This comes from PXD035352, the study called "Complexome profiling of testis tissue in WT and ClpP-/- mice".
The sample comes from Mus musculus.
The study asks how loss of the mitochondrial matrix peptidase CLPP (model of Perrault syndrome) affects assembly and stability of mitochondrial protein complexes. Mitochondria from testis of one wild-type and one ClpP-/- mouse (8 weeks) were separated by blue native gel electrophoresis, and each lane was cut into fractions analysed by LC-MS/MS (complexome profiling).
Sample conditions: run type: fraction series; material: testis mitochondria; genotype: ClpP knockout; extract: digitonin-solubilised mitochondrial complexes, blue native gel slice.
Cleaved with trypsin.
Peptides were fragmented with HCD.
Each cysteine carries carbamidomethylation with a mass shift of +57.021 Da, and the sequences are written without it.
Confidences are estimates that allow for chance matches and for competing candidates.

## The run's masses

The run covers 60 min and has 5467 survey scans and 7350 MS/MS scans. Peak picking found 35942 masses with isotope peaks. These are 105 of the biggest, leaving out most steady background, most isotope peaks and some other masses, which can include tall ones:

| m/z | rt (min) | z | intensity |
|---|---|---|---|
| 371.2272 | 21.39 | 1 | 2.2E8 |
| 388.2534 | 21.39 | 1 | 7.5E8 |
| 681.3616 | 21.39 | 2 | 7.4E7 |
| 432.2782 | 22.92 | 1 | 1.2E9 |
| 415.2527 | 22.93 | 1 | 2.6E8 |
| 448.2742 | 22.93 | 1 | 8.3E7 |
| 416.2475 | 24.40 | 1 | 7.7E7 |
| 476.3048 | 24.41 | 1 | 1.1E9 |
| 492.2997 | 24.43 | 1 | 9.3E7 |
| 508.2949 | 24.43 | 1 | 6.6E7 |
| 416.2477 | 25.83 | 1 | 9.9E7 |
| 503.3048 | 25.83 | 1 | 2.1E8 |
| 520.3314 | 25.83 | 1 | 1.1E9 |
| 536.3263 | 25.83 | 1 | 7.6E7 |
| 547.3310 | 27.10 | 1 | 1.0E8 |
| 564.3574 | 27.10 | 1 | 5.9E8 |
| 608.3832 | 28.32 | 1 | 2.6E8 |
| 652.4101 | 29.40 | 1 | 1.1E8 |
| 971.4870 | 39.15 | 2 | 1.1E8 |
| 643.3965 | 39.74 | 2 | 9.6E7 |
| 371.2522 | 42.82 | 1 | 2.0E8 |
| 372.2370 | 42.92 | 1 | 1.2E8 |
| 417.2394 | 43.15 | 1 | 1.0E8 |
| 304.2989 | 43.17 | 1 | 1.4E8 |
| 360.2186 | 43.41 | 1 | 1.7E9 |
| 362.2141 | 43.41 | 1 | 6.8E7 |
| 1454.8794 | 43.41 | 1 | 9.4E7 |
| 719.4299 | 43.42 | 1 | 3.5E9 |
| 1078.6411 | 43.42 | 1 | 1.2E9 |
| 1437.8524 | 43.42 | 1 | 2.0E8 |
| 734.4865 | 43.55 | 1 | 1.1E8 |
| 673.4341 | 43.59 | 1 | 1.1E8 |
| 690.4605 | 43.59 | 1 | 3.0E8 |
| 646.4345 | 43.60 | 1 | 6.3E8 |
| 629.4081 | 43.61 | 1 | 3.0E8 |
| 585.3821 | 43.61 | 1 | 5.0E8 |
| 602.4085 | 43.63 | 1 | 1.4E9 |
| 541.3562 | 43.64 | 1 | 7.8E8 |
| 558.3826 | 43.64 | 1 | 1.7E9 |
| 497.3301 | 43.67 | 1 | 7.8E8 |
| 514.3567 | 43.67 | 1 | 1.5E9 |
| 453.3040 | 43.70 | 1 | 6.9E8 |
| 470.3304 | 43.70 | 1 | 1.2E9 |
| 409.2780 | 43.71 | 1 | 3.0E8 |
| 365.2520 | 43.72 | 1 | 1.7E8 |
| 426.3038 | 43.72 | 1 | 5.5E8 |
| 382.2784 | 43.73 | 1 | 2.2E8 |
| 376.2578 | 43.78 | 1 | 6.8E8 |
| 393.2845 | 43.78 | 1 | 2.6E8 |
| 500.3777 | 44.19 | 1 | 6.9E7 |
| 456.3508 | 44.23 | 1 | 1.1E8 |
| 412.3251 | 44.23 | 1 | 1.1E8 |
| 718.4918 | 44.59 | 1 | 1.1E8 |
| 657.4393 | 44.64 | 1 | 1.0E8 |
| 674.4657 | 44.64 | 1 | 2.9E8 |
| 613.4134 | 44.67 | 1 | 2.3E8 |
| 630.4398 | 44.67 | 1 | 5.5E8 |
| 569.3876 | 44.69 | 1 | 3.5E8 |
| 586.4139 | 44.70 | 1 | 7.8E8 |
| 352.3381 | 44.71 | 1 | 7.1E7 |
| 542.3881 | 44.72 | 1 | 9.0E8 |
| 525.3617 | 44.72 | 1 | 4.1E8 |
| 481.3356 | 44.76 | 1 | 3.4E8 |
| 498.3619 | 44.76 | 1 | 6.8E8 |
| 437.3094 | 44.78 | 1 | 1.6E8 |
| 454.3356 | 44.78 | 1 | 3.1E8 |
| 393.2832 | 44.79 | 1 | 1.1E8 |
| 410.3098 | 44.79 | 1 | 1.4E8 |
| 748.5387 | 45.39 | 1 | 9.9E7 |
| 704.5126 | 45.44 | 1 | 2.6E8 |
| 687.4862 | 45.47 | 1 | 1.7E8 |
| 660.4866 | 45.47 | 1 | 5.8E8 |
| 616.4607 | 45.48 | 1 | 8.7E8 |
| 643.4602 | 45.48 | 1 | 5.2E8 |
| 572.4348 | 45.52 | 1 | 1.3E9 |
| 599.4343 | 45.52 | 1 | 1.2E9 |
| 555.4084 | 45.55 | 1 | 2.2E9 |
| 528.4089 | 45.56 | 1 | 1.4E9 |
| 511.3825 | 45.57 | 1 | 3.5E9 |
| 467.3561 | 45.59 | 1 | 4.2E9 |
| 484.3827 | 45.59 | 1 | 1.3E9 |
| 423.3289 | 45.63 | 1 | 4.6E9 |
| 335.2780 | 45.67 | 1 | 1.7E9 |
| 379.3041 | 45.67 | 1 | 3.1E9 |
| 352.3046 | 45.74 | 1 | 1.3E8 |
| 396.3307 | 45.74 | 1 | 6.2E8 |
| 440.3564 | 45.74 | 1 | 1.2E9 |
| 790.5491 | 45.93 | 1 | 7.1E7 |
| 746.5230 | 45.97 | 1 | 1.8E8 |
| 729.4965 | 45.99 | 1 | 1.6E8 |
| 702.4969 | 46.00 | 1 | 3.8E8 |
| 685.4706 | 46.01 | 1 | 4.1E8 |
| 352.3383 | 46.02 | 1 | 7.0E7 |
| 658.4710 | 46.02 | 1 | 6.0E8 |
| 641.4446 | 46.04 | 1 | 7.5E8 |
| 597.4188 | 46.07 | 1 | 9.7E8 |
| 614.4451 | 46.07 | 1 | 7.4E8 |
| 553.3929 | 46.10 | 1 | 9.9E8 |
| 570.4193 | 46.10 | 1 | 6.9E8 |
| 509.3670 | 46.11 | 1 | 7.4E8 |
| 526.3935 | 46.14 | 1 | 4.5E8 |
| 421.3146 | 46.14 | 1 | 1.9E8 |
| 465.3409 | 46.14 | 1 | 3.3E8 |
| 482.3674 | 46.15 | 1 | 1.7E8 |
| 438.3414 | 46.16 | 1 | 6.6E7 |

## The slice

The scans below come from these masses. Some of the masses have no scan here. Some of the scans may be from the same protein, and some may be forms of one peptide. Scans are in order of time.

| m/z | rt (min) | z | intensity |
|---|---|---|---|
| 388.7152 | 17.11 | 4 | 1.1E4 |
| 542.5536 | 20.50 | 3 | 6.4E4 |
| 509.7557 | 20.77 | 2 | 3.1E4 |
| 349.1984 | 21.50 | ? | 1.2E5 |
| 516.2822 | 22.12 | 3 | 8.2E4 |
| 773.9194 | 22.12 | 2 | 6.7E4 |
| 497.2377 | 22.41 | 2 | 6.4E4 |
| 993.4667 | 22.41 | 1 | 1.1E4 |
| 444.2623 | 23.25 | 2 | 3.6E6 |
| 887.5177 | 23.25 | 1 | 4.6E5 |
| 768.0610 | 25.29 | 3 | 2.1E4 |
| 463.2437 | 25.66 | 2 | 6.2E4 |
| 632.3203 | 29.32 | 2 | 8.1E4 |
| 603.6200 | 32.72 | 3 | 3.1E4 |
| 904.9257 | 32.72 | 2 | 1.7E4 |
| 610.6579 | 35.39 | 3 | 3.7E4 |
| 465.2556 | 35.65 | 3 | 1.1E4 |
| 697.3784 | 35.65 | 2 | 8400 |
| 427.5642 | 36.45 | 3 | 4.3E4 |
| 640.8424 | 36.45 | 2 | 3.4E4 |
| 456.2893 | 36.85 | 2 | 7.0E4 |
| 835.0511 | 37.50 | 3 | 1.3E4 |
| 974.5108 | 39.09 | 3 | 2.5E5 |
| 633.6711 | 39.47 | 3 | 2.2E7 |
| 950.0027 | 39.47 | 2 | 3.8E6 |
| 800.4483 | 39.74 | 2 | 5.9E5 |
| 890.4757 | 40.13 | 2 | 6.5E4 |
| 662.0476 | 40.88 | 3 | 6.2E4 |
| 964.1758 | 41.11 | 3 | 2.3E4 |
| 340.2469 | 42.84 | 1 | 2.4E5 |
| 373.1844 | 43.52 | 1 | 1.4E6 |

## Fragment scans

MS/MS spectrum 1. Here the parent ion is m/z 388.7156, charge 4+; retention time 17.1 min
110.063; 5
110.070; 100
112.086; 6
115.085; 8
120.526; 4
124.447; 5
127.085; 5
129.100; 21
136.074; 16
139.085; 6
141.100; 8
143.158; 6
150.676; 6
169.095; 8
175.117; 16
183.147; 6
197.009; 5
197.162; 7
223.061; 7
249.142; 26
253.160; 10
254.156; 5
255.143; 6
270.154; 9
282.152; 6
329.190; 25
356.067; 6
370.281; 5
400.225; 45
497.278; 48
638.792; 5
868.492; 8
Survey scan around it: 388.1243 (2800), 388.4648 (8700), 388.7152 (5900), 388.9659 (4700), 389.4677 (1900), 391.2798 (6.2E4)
Identified fragments: no assignments
Potential peptides: no reliable match

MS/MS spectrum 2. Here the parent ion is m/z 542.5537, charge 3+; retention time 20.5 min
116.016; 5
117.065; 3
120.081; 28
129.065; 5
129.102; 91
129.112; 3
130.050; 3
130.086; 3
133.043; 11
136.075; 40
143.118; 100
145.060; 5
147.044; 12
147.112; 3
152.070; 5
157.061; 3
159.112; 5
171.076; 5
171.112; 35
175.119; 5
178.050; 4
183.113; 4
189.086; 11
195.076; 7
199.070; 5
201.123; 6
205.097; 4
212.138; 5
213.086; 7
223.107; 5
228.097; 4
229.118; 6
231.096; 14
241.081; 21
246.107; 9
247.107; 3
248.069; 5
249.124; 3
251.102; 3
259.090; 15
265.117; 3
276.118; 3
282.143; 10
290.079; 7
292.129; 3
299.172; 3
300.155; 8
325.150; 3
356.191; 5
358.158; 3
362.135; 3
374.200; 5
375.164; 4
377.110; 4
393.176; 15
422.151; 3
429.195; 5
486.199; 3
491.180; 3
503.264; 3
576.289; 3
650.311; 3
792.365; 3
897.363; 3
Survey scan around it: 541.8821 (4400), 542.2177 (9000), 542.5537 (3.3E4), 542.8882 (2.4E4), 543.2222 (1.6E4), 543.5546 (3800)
Identified fragments: no assignments
Potential peptides: no peptide assigned

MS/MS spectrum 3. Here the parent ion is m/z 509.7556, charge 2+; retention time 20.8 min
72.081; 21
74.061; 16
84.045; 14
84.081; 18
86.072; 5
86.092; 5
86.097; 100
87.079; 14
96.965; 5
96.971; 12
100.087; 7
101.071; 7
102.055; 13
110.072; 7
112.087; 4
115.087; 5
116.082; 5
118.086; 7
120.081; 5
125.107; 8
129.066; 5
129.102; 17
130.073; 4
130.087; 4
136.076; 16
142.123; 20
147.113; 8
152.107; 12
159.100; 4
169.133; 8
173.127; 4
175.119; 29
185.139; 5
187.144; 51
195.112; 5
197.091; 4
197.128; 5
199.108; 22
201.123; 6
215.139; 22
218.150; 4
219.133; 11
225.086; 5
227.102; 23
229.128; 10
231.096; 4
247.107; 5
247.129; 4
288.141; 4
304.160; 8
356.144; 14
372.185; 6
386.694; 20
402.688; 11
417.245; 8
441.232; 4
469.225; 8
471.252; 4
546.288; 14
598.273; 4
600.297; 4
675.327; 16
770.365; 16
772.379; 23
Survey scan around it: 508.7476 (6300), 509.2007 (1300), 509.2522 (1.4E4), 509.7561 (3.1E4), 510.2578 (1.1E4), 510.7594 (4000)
Identified fragments: 175.119: y1, 304.160: y2, 417.245: y3, 546.288: y4, 231.096: b2, 74.061: a1, 84.045: immonium E-H2O, 86.097: immonium L/I, 102.055: immonium E, 112.087: immonium R-NH3
Potential peptides:
* TEELELER [0.98]

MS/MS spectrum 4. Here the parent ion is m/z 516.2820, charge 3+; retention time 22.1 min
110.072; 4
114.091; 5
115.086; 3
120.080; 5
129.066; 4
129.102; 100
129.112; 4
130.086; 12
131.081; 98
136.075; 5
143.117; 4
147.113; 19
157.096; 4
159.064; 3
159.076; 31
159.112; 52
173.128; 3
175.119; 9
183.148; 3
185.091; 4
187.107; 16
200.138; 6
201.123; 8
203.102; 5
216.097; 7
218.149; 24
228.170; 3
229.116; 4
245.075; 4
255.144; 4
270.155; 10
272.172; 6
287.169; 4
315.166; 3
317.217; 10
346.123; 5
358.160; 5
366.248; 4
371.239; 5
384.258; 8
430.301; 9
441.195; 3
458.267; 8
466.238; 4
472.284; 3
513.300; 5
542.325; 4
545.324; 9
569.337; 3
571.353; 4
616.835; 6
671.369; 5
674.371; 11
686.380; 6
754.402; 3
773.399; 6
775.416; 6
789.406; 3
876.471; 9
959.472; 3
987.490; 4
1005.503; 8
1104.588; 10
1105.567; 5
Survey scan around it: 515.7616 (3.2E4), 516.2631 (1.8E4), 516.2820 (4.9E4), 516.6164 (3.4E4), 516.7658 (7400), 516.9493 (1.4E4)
Identified fragments: 147.113: y1, 218.149: y2, 317.217: y3, 159.112: y3++, 430.301: y4, 545.324: y5, 674.371: y6, 775.416: y7, 876.471: y8, 1005.503: y9, 1104.588: y10, 616.835: y11++, 159.076: b2, 216.097: b3, 315.166: b4, 542.325: b6, 671.369: b7, 129.102: y1-H2O, 130.086: y1-NH3, 200.138: y2-H2O, 201.123: y2-NH3, 987.490: y9-H2O, 754.402: b8-H2O, 131.081: a2, 287.169: a4, 129.066: internal AG, 157.096: internal GV, 185.091: internal TT-H2O, 203.102: internal TT, 228.170: internal VK, 229.116: internal VE, 245.075: internal ED, 346.123: internal TED, 358.160: internal EDL, 384.258: internal GVKV
Potential peptides:
* SAGVKVETTEDLVAK [0.99]

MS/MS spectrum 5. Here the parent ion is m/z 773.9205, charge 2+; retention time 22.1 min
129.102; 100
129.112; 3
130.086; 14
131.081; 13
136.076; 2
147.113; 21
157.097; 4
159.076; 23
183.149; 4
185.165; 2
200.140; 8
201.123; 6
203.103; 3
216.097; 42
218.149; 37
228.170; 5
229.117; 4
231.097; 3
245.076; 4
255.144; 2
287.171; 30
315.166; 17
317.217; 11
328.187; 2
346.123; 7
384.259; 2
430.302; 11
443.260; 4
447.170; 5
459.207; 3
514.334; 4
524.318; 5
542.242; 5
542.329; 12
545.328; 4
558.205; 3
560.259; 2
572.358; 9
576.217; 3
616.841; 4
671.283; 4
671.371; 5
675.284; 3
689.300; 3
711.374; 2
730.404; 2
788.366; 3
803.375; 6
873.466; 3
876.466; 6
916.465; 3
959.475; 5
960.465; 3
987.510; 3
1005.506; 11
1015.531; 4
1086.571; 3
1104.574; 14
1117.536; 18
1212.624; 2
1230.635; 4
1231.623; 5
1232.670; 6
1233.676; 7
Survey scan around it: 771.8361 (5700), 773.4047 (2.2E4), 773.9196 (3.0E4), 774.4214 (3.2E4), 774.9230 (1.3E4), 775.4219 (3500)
The same neutral mass as scan 4, at another charge and at about the same time. Shared peaks include scan 4's y2, y3, y4, y5, y8, y9, y10 and y11++.
Identified fragments: 147.113: y1, 218.149: y2, 317.217: y3, 430.302: y4, 545.328: y5, 876.466: y8, 1005.506: y9, 1104.574: y10, 1232.670: y11, 616.841: y11++, 730.404: y14++, 159.076: b2, 216.097: b3, 315.166: b4, 443.260: b5, 542.329: b6, 671.371: b7, 873.466: b9, 1117.536: b11, 129.102: y1-H2O, 130.086: y1-NH3, 200.140: y2-H2O, 201.123: y2-NH3, 1086.571: y10-H2O, 524.318: b6-H2O, 131.081: a2, 287.171: a4, 514.334: a6, 157.097: internal GV, 203.103: internal TT, 228.170: internal VK, 229.117: internal VE, 231.097: internal ET, 245.076: internal ED, 328.187: internal DLV, 346.123: internal TED, 384.259: internal GVKV, 447.170: internal TTED, 459.207: internal TEDL, 1233.676: y11 iso1
Potential peptides:
* SAGVKVETTEDLVAK [0.99]

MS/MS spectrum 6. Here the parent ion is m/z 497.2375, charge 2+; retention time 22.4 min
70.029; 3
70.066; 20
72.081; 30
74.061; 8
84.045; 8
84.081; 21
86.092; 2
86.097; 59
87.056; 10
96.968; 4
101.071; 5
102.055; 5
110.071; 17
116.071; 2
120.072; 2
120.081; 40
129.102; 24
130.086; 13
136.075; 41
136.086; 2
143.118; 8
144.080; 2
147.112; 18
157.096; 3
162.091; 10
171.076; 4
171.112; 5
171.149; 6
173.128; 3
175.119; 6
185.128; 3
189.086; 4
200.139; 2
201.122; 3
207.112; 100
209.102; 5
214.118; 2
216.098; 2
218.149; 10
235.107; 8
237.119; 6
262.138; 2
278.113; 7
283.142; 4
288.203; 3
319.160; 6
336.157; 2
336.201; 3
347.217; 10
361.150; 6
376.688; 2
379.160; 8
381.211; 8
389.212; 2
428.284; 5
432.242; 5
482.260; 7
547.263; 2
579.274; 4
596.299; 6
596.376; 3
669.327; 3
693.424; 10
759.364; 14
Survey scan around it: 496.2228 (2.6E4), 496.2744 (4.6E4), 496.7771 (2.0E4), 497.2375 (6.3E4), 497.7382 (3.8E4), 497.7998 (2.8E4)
Identified fragments: 147.112: y1, 218.149: y2, 381.211: y3, 482.260: y4, 596.299: y5, 759.364: y6, 235.107: b2, 129.102: y1-H2O, 130.086: y1-NH3, 200.139: y2-H2O, 201.122: y2-NH3, 579.274: y5-NH3, 207.112: a2, 216.098: internal NT, 278.113: internal YN, 361.150: internal YNT-H2O, 379.160: internal YNT, 74.061: immonium T, 84.081: immonium K-NH3, 87.056: immonium N, 120.081: immonium F, 136.075: immonium Y
Potential peptides:
* SFYNTYAK [0.99]

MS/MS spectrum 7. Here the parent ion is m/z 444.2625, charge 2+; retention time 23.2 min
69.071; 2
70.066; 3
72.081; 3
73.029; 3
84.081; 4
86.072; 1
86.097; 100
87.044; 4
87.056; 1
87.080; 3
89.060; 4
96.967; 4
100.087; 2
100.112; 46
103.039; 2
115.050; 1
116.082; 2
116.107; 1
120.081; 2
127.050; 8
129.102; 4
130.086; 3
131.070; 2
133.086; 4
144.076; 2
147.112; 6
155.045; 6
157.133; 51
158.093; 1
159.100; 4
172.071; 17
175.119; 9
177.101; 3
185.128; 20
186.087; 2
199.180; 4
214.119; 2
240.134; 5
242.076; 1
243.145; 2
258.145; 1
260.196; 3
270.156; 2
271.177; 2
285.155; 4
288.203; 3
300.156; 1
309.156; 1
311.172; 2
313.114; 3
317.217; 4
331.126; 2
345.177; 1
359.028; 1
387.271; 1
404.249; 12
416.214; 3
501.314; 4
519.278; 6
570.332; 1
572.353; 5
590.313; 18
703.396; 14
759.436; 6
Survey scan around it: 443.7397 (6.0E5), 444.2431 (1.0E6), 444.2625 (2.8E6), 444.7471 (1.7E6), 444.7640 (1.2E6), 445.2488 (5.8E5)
Identified fragments: 147.112: y1, 260.196: y2, 317.217: y3, 404.249: y4, 519.278: y5, 590.313: y6, 703.396: y7, 185.128: b2, 129.102: y1-H2O, 130.086: y1-NH3, 157.133: a2, 240.134: internal SGL-H2O, 258.145: internal SGL, 300.156: internal IAD, 331.126: internal ADSG, 84.081: immonium K-NH3, 86.097: immonium L/I
Potential peptides:
* ALIADSGLK [0.99]

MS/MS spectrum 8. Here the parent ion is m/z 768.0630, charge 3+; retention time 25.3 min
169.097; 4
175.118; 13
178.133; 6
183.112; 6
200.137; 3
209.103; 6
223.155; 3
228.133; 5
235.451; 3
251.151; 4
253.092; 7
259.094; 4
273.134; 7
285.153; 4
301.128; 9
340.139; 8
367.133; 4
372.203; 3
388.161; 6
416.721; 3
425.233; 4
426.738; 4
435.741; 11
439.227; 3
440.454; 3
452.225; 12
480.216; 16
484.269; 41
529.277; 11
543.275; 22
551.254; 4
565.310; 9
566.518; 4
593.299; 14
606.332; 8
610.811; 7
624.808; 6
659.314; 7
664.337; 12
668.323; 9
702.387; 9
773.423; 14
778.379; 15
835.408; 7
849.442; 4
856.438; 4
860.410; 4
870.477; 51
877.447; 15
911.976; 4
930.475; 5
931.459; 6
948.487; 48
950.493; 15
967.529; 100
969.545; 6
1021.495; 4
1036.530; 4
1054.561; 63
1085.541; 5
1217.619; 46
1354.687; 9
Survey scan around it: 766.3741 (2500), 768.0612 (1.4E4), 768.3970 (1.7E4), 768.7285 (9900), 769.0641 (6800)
Identified fragments: 175.118: y1, 702.387: y6, 773.423: y7, 870.477: y8, 435.741: y8++, 967.529: y9, 484.269: y9++, 1054.561: y10, 1217.619: y11, 1354.687: y12, 911.976: y17++, 228.133: b2, 480.216: b4, 593.299: b5, 664.337: b6, 778.379: b7, 877.447: b8, 439.227: b8++, 948.487: b9, 1085.541: b10, 543.275: b10++, 624.808: b11++, 668.323: b12++, 426.738: y8-H2O++, 950.493: y9-NH3, 930.475: b9-H2O, 931.459: b9-NH3, 659.314: b12-H2O++, 200.137: a2, 452.225: a4, 565.310: a5, 169.097: internal PA, 209.103: internal AH, 223.155: internal HL-CO, 251.151: internal HL, 253.092: internal DH, 273.134: internal HY-CO, 285.153: internal ANV, 301.128: internal HY, 367.133: internal NDH, 388.161: internal HYS
Potential peptides:
* LNDHLANVAHYSPPATNLQAR [0.99]

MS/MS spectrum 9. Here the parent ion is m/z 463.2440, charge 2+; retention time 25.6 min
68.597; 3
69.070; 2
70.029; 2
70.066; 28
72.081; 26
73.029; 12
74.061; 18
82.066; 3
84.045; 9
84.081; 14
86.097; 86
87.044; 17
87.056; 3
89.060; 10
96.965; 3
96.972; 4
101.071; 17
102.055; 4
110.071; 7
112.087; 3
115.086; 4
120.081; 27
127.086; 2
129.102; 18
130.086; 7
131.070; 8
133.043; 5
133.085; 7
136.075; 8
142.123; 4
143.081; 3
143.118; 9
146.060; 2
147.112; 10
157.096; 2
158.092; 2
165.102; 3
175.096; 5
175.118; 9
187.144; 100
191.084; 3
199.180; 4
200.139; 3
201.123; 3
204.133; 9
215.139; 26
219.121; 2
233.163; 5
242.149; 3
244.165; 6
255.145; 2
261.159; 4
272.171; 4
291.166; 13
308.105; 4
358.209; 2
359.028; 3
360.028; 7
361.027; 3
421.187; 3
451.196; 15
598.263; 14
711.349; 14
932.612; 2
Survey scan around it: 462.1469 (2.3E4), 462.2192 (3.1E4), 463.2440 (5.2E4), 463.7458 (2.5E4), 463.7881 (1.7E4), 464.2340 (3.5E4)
Identified fragments: 147.112: y1, 204.133: y2, 291.166: y3, 451.196: y4, 598.263: y5, 711.349: y6, 215.139: b2, 129.102: y1-H2O, 130.086: y1-NH3, 74.061: a1, 187.144: a2, 233.163: internal IF-CO, 261.159: internal IF, 308.105: internal FC, 421.187: internal IFC, 84.081: immonium K-NH3, 86.097: immonium L/I, 120.081: immonium F, 133.043: immonium C(cam)
Potential peptides:
* TLIFCSGK [0.99]

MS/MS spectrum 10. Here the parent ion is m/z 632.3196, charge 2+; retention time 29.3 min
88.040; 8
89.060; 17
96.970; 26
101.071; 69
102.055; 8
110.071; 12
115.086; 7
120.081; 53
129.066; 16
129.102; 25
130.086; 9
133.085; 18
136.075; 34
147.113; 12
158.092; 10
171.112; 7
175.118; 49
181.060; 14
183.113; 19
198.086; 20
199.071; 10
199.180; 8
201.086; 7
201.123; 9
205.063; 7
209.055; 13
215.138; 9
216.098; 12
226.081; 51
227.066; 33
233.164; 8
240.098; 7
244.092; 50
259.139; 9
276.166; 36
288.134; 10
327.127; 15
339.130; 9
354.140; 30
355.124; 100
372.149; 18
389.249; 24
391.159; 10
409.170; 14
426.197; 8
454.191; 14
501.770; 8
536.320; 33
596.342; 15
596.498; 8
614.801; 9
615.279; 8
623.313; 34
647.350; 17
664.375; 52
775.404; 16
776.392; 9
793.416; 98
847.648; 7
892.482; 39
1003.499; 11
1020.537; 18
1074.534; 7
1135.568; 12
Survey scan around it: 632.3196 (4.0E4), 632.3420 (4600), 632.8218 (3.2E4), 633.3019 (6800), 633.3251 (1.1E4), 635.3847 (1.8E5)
Identified fragments: 175.118: y1, 276.166: y2, 389.249: y3, 536.320: y4, 664.375: y5, 793.416: y6, 892.482: y7, 1020.537: y8, 1135.568: y9, 244.092: b2, 372.149: b3, 158.092: y1-NH3, 259.139: y2-NH3, 647.350: y5-NH3, 775.404: y6-H2O, 776.392: y6-NH3, 501.770: y8-H2O++, 226.081: b2-H2O, 227.066: b2-NH3, 354.140: b3-H2O, 355.124: b3-NH3, 454.191: b4-NH3, 101.071: a1, 216.098: a2, 623.313: precursor-H2O++, 215.138: internal LT, 88.040: immonium D, 102.055: immonium E, 120.081: immonium F
Potential peptides:
* QDQVEQFLTR [0.99]

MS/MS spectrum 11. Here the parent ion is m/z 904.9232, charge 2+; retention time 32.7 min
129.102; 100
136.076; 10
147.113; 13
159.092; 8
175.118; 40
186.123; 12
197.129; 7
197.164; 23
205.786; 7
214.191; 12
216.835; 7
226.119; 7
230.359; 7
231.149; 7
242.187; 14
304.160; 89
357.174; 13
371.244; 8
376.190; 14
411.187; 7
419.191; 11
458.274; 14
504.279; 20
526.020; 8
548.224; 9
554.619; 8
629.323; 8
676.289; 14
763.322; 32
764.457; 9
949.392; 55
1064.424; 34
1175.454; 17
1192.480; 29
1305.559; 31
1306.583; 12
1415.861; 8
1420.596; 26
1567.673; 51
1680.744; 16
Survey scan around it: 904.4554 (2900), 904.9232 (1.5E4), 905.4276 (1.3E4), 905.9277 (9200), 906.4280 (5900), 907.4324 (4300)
Identified fragments: 175.118: y1, 304.160: y2, 419.191: y3, 548.224: y4, 676.289: y5, 763.322: y6, 949.392: y7, 1064.424: y8, 1192.480: y9, 1305.559: y10, 1420.596: y11, 1567.673: y12, 1680.744: y13, 242.187: b2, 504.279: b4, 1175.454: y9-NH3, 371.244: b3-H2O, 214.191: a2, 357.174: internal DLQ, 159.092: immonium W
Potential peptides:
* KIFDLQDWSQEDER [0.99]

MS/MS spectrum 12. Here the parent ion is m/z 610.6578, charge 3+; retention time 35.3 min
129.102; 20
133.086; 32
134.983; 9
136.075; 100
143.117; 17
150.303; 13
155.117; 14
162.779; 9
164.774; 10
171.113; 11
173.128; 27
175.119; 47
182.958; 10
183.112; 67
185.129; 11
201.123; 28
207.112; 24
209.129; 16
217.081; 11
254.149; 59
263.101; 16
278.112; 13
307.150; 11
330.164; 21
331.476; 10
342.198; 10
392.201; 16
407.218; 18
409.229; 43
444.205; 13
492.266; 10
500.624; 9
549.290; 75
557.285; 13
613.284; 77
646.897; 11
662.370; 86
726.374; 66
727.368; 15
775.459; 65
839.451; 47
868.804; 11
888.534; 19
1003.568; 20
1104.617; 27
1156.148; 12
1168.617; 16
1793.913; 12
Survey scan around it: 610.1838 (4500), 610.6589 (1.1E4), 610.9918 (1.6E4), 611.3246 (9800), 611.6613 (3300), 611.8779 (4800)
Identified fragments: 175.119: y1, 409.229: y3, 613.284: y5, 307.150: y5++, 726.374: y6, 839.451: y7, 1168.617: y10, 201.123: b2, 392.201: y3-NH3, 492.266: y4-CH4SO, 549.290: y5-CH4SO, 662.370: y6-CH4SO, 775.459: y7-CH4SO, 888.534: y8-CH4SO, 1003.568: y9-CH4SO, 1104.617: y10-CH4SO, 183.112: b2-H2O, 254.149: b3-H2O, 173.128: a2, 143.117: internal GI-CO, 171.113: internal GI, 217.081: internal TD, 278.112: internal YGG, 330.164: internal ITD, 342.198: internal DII, 136.075: immonium Y
Potential peptides:
* LSAYGGITDIIIGM[+15.9949]PHR [0.90]

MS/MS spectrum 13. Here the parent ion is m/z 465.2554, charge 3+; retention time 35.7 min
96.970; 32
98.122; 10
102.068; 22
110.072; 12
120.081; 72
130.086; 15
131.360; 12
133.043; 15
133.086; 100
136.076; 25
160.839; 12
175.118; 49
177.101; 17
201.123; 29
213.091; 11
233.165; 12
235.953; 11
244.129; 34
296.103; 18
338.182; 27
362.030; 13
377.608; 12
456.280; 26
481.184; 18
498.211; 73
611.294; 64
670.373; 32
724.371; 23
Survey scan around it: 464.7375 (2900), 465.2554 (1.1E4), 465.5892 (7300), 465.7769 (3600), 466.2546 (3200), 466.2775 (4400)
Identified fragments: 175.118: y1, 338.182: y2, 498.211: y3, 611.294: y4, 724.371: y5, 244.129: b2, 456.280: b4, 670.373: b6, 481.184: y3-NH3, 133.043: immonium C(cam), 136.076: immonium Y
Potential peptides:
* KDVIVDLLCYR [0.99]

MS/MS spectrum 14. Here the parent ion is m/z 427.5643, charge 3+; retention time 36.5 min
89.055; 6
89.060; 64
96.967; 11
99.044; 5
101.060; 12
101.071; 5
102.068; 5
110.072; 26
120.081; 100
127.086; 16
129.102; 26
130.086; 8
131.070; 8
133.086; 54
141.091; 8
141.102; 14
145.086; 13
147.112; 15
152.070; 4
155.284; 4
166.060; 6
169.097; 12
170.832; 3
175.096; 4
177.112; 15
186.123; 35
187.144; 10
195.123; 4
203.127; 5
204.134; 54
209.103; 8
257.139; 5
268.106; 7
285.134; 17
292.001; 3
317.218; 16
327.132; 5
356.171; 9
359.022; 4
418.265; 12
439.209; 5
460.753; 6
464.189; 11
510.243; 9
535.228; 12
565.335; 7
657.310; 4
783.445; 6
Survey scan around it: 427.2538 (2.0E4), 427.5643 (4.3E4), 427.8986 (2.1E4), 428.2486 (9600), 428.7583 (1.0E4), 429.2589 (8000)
Identified fragments: 147.112: y1, 204.134: y2, 317.218: y3, 418.265: y4, 565.335: y5, 783.445: y7, 460.753: y8++, 129.102: y1-H2O, 130.086: y1-NH3, 186.123: a2, 209.103: internal HA, 257.139: internal FH-CO, 285.134: internal FH, 356.171: internal FHA, 110.072: immonium H, 120.081: immonium F
Potential peptides:
* NVFHAFFTIGK [0.99]

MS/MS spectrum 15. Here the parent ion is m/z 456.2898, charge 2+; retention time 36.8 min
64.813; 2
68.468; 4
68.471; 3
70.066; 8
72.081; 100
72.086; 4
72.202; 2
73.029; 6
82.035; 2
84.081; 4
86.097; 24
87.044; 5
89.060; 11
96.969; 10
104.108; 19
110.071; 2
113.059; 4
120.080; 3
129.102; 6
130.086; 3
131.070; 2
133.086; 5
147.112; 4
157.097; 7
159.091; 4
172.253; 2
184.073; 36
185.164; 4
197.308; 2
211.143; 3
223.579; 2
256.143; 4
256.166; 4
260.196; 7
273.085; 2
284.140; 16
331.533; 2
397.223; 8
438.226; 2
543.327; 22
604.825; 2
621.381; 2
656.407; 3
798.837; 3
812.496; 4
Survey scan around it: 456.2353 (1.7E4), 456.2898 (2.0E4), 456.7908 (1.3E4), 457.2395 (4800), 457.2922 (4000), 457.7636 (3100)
Identified fragments: 147.112: y1, 260.196: y2, 543.327: y4, 656.407: y5, 812.496: y7, 157.097: b2, 256.166: b3, 130.086: y1-NH3, 129.102: a2, 211.143: internal LP, 256.143: internal PW-CO, 284.140: internal PW, 397.223: internal LPW, 70.066: immonium P, 72.081: immonium V, 84.081: immonium K-NH3, 86.097: immonium L/I, 159.091: immonium W
Potential peptides:
* VGVLPWIK [0.99]

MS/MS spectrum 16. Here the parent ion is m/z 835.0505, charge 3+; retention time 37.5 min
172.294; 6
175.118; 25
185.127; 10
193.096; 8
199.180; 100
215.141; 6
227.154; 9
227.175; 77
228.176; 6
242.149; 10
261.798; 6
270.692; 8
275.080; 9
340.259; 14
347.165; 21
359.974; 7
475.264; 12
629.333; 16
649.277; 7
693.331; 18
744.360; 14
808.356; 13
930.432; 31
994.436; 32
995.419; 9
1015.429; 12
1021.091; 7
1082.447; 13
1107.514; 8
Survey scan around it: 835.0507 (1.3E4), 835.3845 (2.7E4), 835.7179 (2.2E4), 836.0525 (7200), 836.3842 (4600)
Identified fragments: 175.118: y1, 347.165: y3, 475.264: y4, 693.331: y6, 808.356: y7, 994.436: y8, 1107.514: y9, 1082.447: y18++, 227.175: b2, 340.259: b3, 629.333: y6-CH4SO, 744.360: y7-CH4SO, 930.432: y8-CH4SO, 199.180: a2, 185.127: internal LA, 242.149: internal LAG, 275.080: internal NC, 228.176: b2 iso1
Potential peptides:
* LLLAGYDDFNCNIWDAM[+15.9949]KGDR [0.90]

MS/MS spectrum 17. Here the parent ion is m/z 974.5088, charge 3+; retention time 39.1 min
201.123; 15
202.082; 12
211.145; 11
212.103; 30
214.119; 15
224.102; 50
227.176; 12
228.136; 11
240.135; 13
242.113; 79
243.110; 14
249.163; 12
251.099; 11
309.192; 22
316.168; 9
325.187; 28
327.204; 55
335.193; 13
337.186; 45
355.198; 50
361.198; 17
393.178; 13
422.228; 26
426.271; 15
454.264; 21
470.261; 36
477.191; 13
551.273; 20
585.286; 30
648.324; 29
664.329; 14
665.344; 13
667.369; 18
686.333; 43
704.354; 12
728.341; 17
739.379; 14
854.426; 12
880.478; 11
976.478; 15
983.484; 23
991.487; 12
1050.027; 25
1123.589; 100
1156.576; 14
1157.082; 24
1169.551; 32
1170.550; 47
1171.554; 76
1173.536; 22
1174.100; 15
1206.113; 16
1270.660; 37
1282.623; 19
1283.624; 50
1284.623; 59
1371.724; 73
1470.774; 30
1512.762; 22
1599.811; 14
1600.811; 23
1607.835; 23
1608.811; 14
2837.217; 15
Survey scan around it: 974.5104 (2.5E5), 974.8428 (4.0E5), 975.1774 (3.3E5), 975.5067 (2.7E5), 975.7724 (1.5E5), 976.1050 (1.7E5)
Identified fragments: 335.193: y3, 422.228: y4, 585.286: y5, 686.333: y6, 1123.589: y10, 1270.660: y11, 1371.724: y12, 1470.774: y13, 1607.835: y14, 1050.027: y19++, 1156.576: y21++, 1206.113: y22++, 880.478: y16-H2O++, 224.102: internal PGS-H2O, 242.113: internal PGS, 325.187: internal PNL, 327.204: internal IVN, 355.198: internal PGSI, 426.271: internal IVNV, 454.264: internal PGSIV, 1157.082: y21++ iso1
Potential peptides:
* GVPGSIVNVSSM[+15.9949]VAHVTFPNLITYSSTK [0.90]

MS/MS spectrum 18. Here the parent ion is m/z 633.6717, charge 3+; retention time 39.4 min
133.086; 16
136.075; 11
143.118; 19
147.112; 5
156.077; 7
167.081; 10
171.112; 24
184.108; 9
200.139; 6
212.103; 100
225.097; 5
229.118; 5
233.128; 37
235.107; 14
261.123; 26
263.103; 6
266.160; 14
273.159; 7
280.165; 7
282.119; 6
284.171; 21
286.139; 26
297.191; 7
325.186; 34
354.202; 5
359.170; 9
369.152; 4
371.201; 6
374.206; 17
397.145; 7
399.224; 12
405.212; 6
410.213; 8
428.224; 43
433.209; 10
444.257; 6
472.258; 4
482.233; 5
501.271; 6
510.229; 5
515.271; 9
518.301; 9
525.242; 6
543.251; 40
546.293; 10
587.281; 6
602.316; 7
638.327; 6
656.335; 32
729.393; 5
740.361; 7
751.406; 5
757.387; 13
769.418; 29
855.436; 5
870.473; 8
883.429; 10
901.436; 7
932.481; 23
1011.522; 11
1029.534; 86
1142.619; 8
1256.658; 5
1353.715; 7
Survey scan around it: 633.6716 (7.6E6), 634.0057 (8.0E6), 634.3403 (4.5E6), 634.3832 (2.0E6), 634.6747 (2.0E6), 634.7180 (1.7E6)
Identified fragments: 147.112: y1, 284.171: y2, 371.201: y3, 428.224: y4, 543.251: y5, 656.335: y6, 769.418: y7, 932.481: y8, 1029.534: y9, 515.271: y9++, 1142.619: y10, 1256.658: y11, 1353.715: y12, 171.112: b2, 399.224: b4, 546.293: b5, 757.387: b7, 870.473: b8, 266.160: y2-H2O, 410.213: y4-H2O, 525.242: y5-H2O, 638.327: y6-H2O, 751.406: y7-H2O, 1011.522: y9-H2O, 740.361: b7-NH3, 143.118: a2, 729.393: a7, 184.108: internal PN-CO, 212.103: internal PN, 225.097: internal SH, 229.118: internal LD, 233.128: internal PY-CO, 235.107: internal DF-CO, 261.123: internal PY, 263.103: internal DF, 282.119: internal GSH, 286.139: internal GLD, 325.186: internal PNL, 359.170: internal FPN, 374.206: internal LPY, 397.145: internal DGSH, 433.209: internal GLDF, 472.258: internal FPNL, 602.316: internal PYLID, 136.075: immonium Y
Potential peptides:
* LGLDFPNLPYLIDGSHK [0.99]

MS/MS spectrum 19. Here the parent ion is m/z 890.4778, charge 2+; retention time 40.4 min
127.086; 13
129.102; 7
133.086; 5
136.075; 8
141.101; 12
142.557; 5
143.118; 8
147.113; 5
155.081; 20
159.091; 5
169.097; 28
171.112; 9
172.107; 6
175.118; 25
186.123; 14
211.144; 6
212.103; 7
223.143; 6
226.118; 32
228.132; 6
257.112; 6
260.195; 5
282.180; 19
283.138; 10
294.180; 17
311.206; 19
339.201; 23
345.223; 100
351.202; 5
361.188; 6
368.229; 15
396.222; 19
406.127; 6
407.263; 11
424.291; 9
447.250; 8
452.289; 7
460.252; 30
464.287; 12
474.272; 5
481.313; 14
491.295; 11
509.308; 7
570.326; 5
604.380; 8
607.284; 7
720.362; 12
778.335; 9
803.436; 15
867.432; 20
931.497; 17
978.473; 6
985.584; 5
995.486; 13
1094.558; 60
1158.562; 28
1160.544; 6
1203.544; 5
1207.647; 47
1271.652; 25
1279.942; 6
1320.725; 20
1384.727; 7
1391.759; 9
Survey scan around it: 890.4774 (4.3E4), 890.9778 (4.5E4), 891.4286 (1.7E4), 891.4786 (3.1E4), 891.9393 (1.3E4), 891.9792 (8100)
Identified fragments: 175.118: y1, 345.223: y3, 460.252: y4, 607.284: y5, 720.362: y6, 867.432: y7, 995.486: y8, 1158.562: y9, 1271.652: y10, 1384.727: y11, 171.112: b2, 228.132: b3, 396.222: b5, 509.308: b6, 1320.725: b12, 803.436: y7-CH4SO, 931.497: y8-CH4SO, 978.473: y8-NH3, 1094.558: y9-CH4SO, 1207.647: y10-CH4SO, 1391.759: y12-CH4SO, 491.295: b6-H2O, 604.380: b7-H2O, 143.118: a2, 368.229: a5, 481.313: a6, 127.086: internal GP-CO, 141.101: internal PA-CO, 155.081: internal GP, 169.097: internal PA, 226.118: internal GPA, 282.180: internal PAL, 339.201: internal LGPA, 136.075: immonium Y
Potential peptides:
* GLGPALLYQFLM[+15.9949]N[+0.9840]GIR [0.99]

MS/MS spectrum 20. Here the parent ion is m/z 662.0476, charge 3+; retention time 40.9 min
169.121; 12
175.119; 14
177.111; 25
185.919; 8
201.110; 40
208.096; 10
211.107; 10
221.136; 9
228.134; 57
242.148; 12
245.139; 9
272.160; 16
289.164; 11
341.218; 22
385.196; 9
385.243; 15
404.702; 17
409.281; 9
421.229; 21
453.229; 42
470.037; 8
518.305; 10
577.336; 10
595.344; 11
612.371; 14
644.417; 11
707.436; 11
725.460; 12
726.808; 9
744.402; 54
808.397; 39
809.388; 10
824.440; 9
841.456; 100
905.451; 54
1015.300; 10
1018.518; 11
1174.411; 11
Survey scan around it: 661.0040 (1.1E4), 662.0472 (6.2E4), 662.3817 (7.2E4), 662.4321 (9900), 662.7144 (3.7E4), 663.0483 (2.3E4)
Identified fragments: 175.119: y1, 808.397: y6, 404.702: y6++, 905.451: y7, 453.229: y7++, 228.134: b2, 341.218: b3, 612.371: b6, 725.460: b7, 518.305: y4-CH4SO, 744.402: y6-CH4SO, 841.456: y7-CH4SO, 421.229: y7-CH4SO++, 211.107: b2-NH3, 595.344: b6-NH3, 707.436: b7-H2O, 272.160: internal LTG, 385.243: internal LLTG
Potential peptides:
* LNLLTGLLQLPPELM[+15.9949]FR [0.90]

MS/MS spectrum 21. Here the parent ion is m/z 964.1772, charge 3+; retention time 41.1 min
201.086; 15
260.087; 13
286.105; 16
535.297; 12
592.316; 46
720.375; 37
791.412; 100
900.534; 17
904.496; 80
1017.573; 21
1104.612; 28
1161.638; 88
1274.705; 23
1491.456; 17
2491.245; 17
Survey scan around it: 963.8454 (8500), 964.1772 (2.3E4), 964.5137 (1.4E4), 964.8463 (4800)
Identified fragments: 535.297: y4, 592.316: y5, 720.375: y6, 791.412: y7, 904.496: y8, 1017.573: y9, 1104.612: y10, 1161.638: y11, 1274.705: y12, 201.086: internal AE, 260.087: internal N[+0.9840]GS
Potential peptides:
* VKN[+0.9840]GSGLDWATAETLALGSLLAQGFNVR with an M+1 precursor [0.70]
* VKNGSGLDWATAETLALGSLLAQGFNVR with an M+2 precursor [0.20]
Either deamidation, or the instrument picked a heavier isotope.

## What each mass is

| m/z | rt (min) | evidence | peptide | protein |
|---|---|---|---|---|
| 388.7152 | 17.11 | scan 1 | no label | - |
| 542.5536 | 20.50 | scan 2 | no label | - |
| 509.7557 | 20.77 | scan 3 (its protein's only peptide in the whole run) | TEELELER | Gucy2d (rests on one peptide) |
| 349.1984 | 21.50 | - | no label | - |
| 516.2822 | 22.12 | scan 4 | SAGVKVETTEDLVAK | Etfb |
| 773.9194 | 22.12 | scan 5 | SAGVKVETTEDLVAK | Etfb |
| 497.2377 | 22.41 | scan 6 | SFYNTYAK | Slc25a35 |
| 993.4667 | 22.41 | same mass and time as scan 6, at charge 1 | SFYNTYAK | Slc25a35 |
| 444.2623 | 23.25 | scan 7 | ALIADSGLK | Sucla2 |
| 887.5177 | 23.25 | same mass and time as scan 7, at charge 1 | ALIADSGLK | Sucla2 |
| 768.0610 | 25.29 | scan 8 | LNDHLANVAHYSPPATNLQAR | Dhtkd1 |
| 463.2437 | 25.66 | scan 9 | TLIFCSGK | Dhtkd1 |
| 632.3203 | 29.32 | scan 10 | QDQVEQFLTR | Hpdl |
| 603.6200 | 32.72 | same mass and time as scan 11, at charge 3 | KIFDLQDWSQEDER | Sucla2 |
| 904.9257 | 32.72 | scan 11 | KIFDLQDWSQEDER | Sucla2 |
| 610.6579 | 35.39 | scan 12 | LSAYGGITDIIIGM[+15.9949]PHR | Dhtkd1 |
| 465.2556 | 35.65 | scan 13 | KDVIVDLLCYR | Dhtkd1 |
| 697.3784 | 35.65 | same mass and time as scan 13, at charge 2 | KDVIVDLLCYR | Dhtkd1 |
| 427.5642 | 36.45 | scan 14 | NVFHAFFTIGK | Slc25a35 |
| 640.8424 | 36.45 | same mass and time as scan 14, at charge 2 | NVFHAFFTIGK | Slc25a35 |
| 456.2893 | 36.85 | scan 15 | VGVLPWIK | Kiaa1210 |
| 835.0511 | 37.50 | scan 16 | LLLAGYDDFNCNIWDAM[+15.9949]KGDR | Gnb2 |
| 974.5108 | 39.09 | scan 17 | GVPGSIVNVSSM[+15.9949]VAHVTFPNLITYSSTK | Cbr2 |
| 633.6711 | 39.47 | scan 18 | LGLDFPNLPYLIDGSHK | Gstm2 (or a close relative) |
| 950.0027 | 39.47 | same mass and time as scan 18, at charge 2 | LGLDFPNLPYLIDGSHK | Gstm2 (or a close relative) |
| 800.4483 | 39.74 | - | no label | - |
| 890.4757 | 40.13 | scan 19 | GLGPALLYQFLM[+15.9949]N[+0.9840]GIR | Slc25a35 |
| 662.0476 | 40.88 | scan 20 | LNLLTGLLQLPPELM[+15.9949]FR | Dhtkd1 |
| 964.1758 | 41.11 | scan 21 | VKN[+0.9840]GSGLDWATAETLALGSLLAQGFNVR with an M+1 precursor (uncertain) | Dhtkd1 |
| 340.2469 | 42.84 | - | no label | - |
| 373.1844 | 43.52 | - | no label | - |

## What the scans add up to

- Scans 6, 14 and 19: 3 peptides of Solute carrier family 25 member 35 (Slc25a35, Q5SWT3). These scans cover residues 45-55, 65-80 and 293-300 of its 300 residues.
- Scans 7 and 11: 2 peptides of Succinate--CoA ligase [ADP-forming] subunit beta, mitochondrial (Sucla2, Q9Z2I9). These scans cover residues 287-300 and 418-426 of its 463 residues.
- Scans 8, 9, 12, 13, 20 and 21: 6 peptides of 2-oxoadipate dehydrogenase complex component E1 (Dhtkd1, A2ATU0). These scans cover residues 209-225, 228-244, 422-432, 489-509, 564-591 and 805-812 of its 921 residues.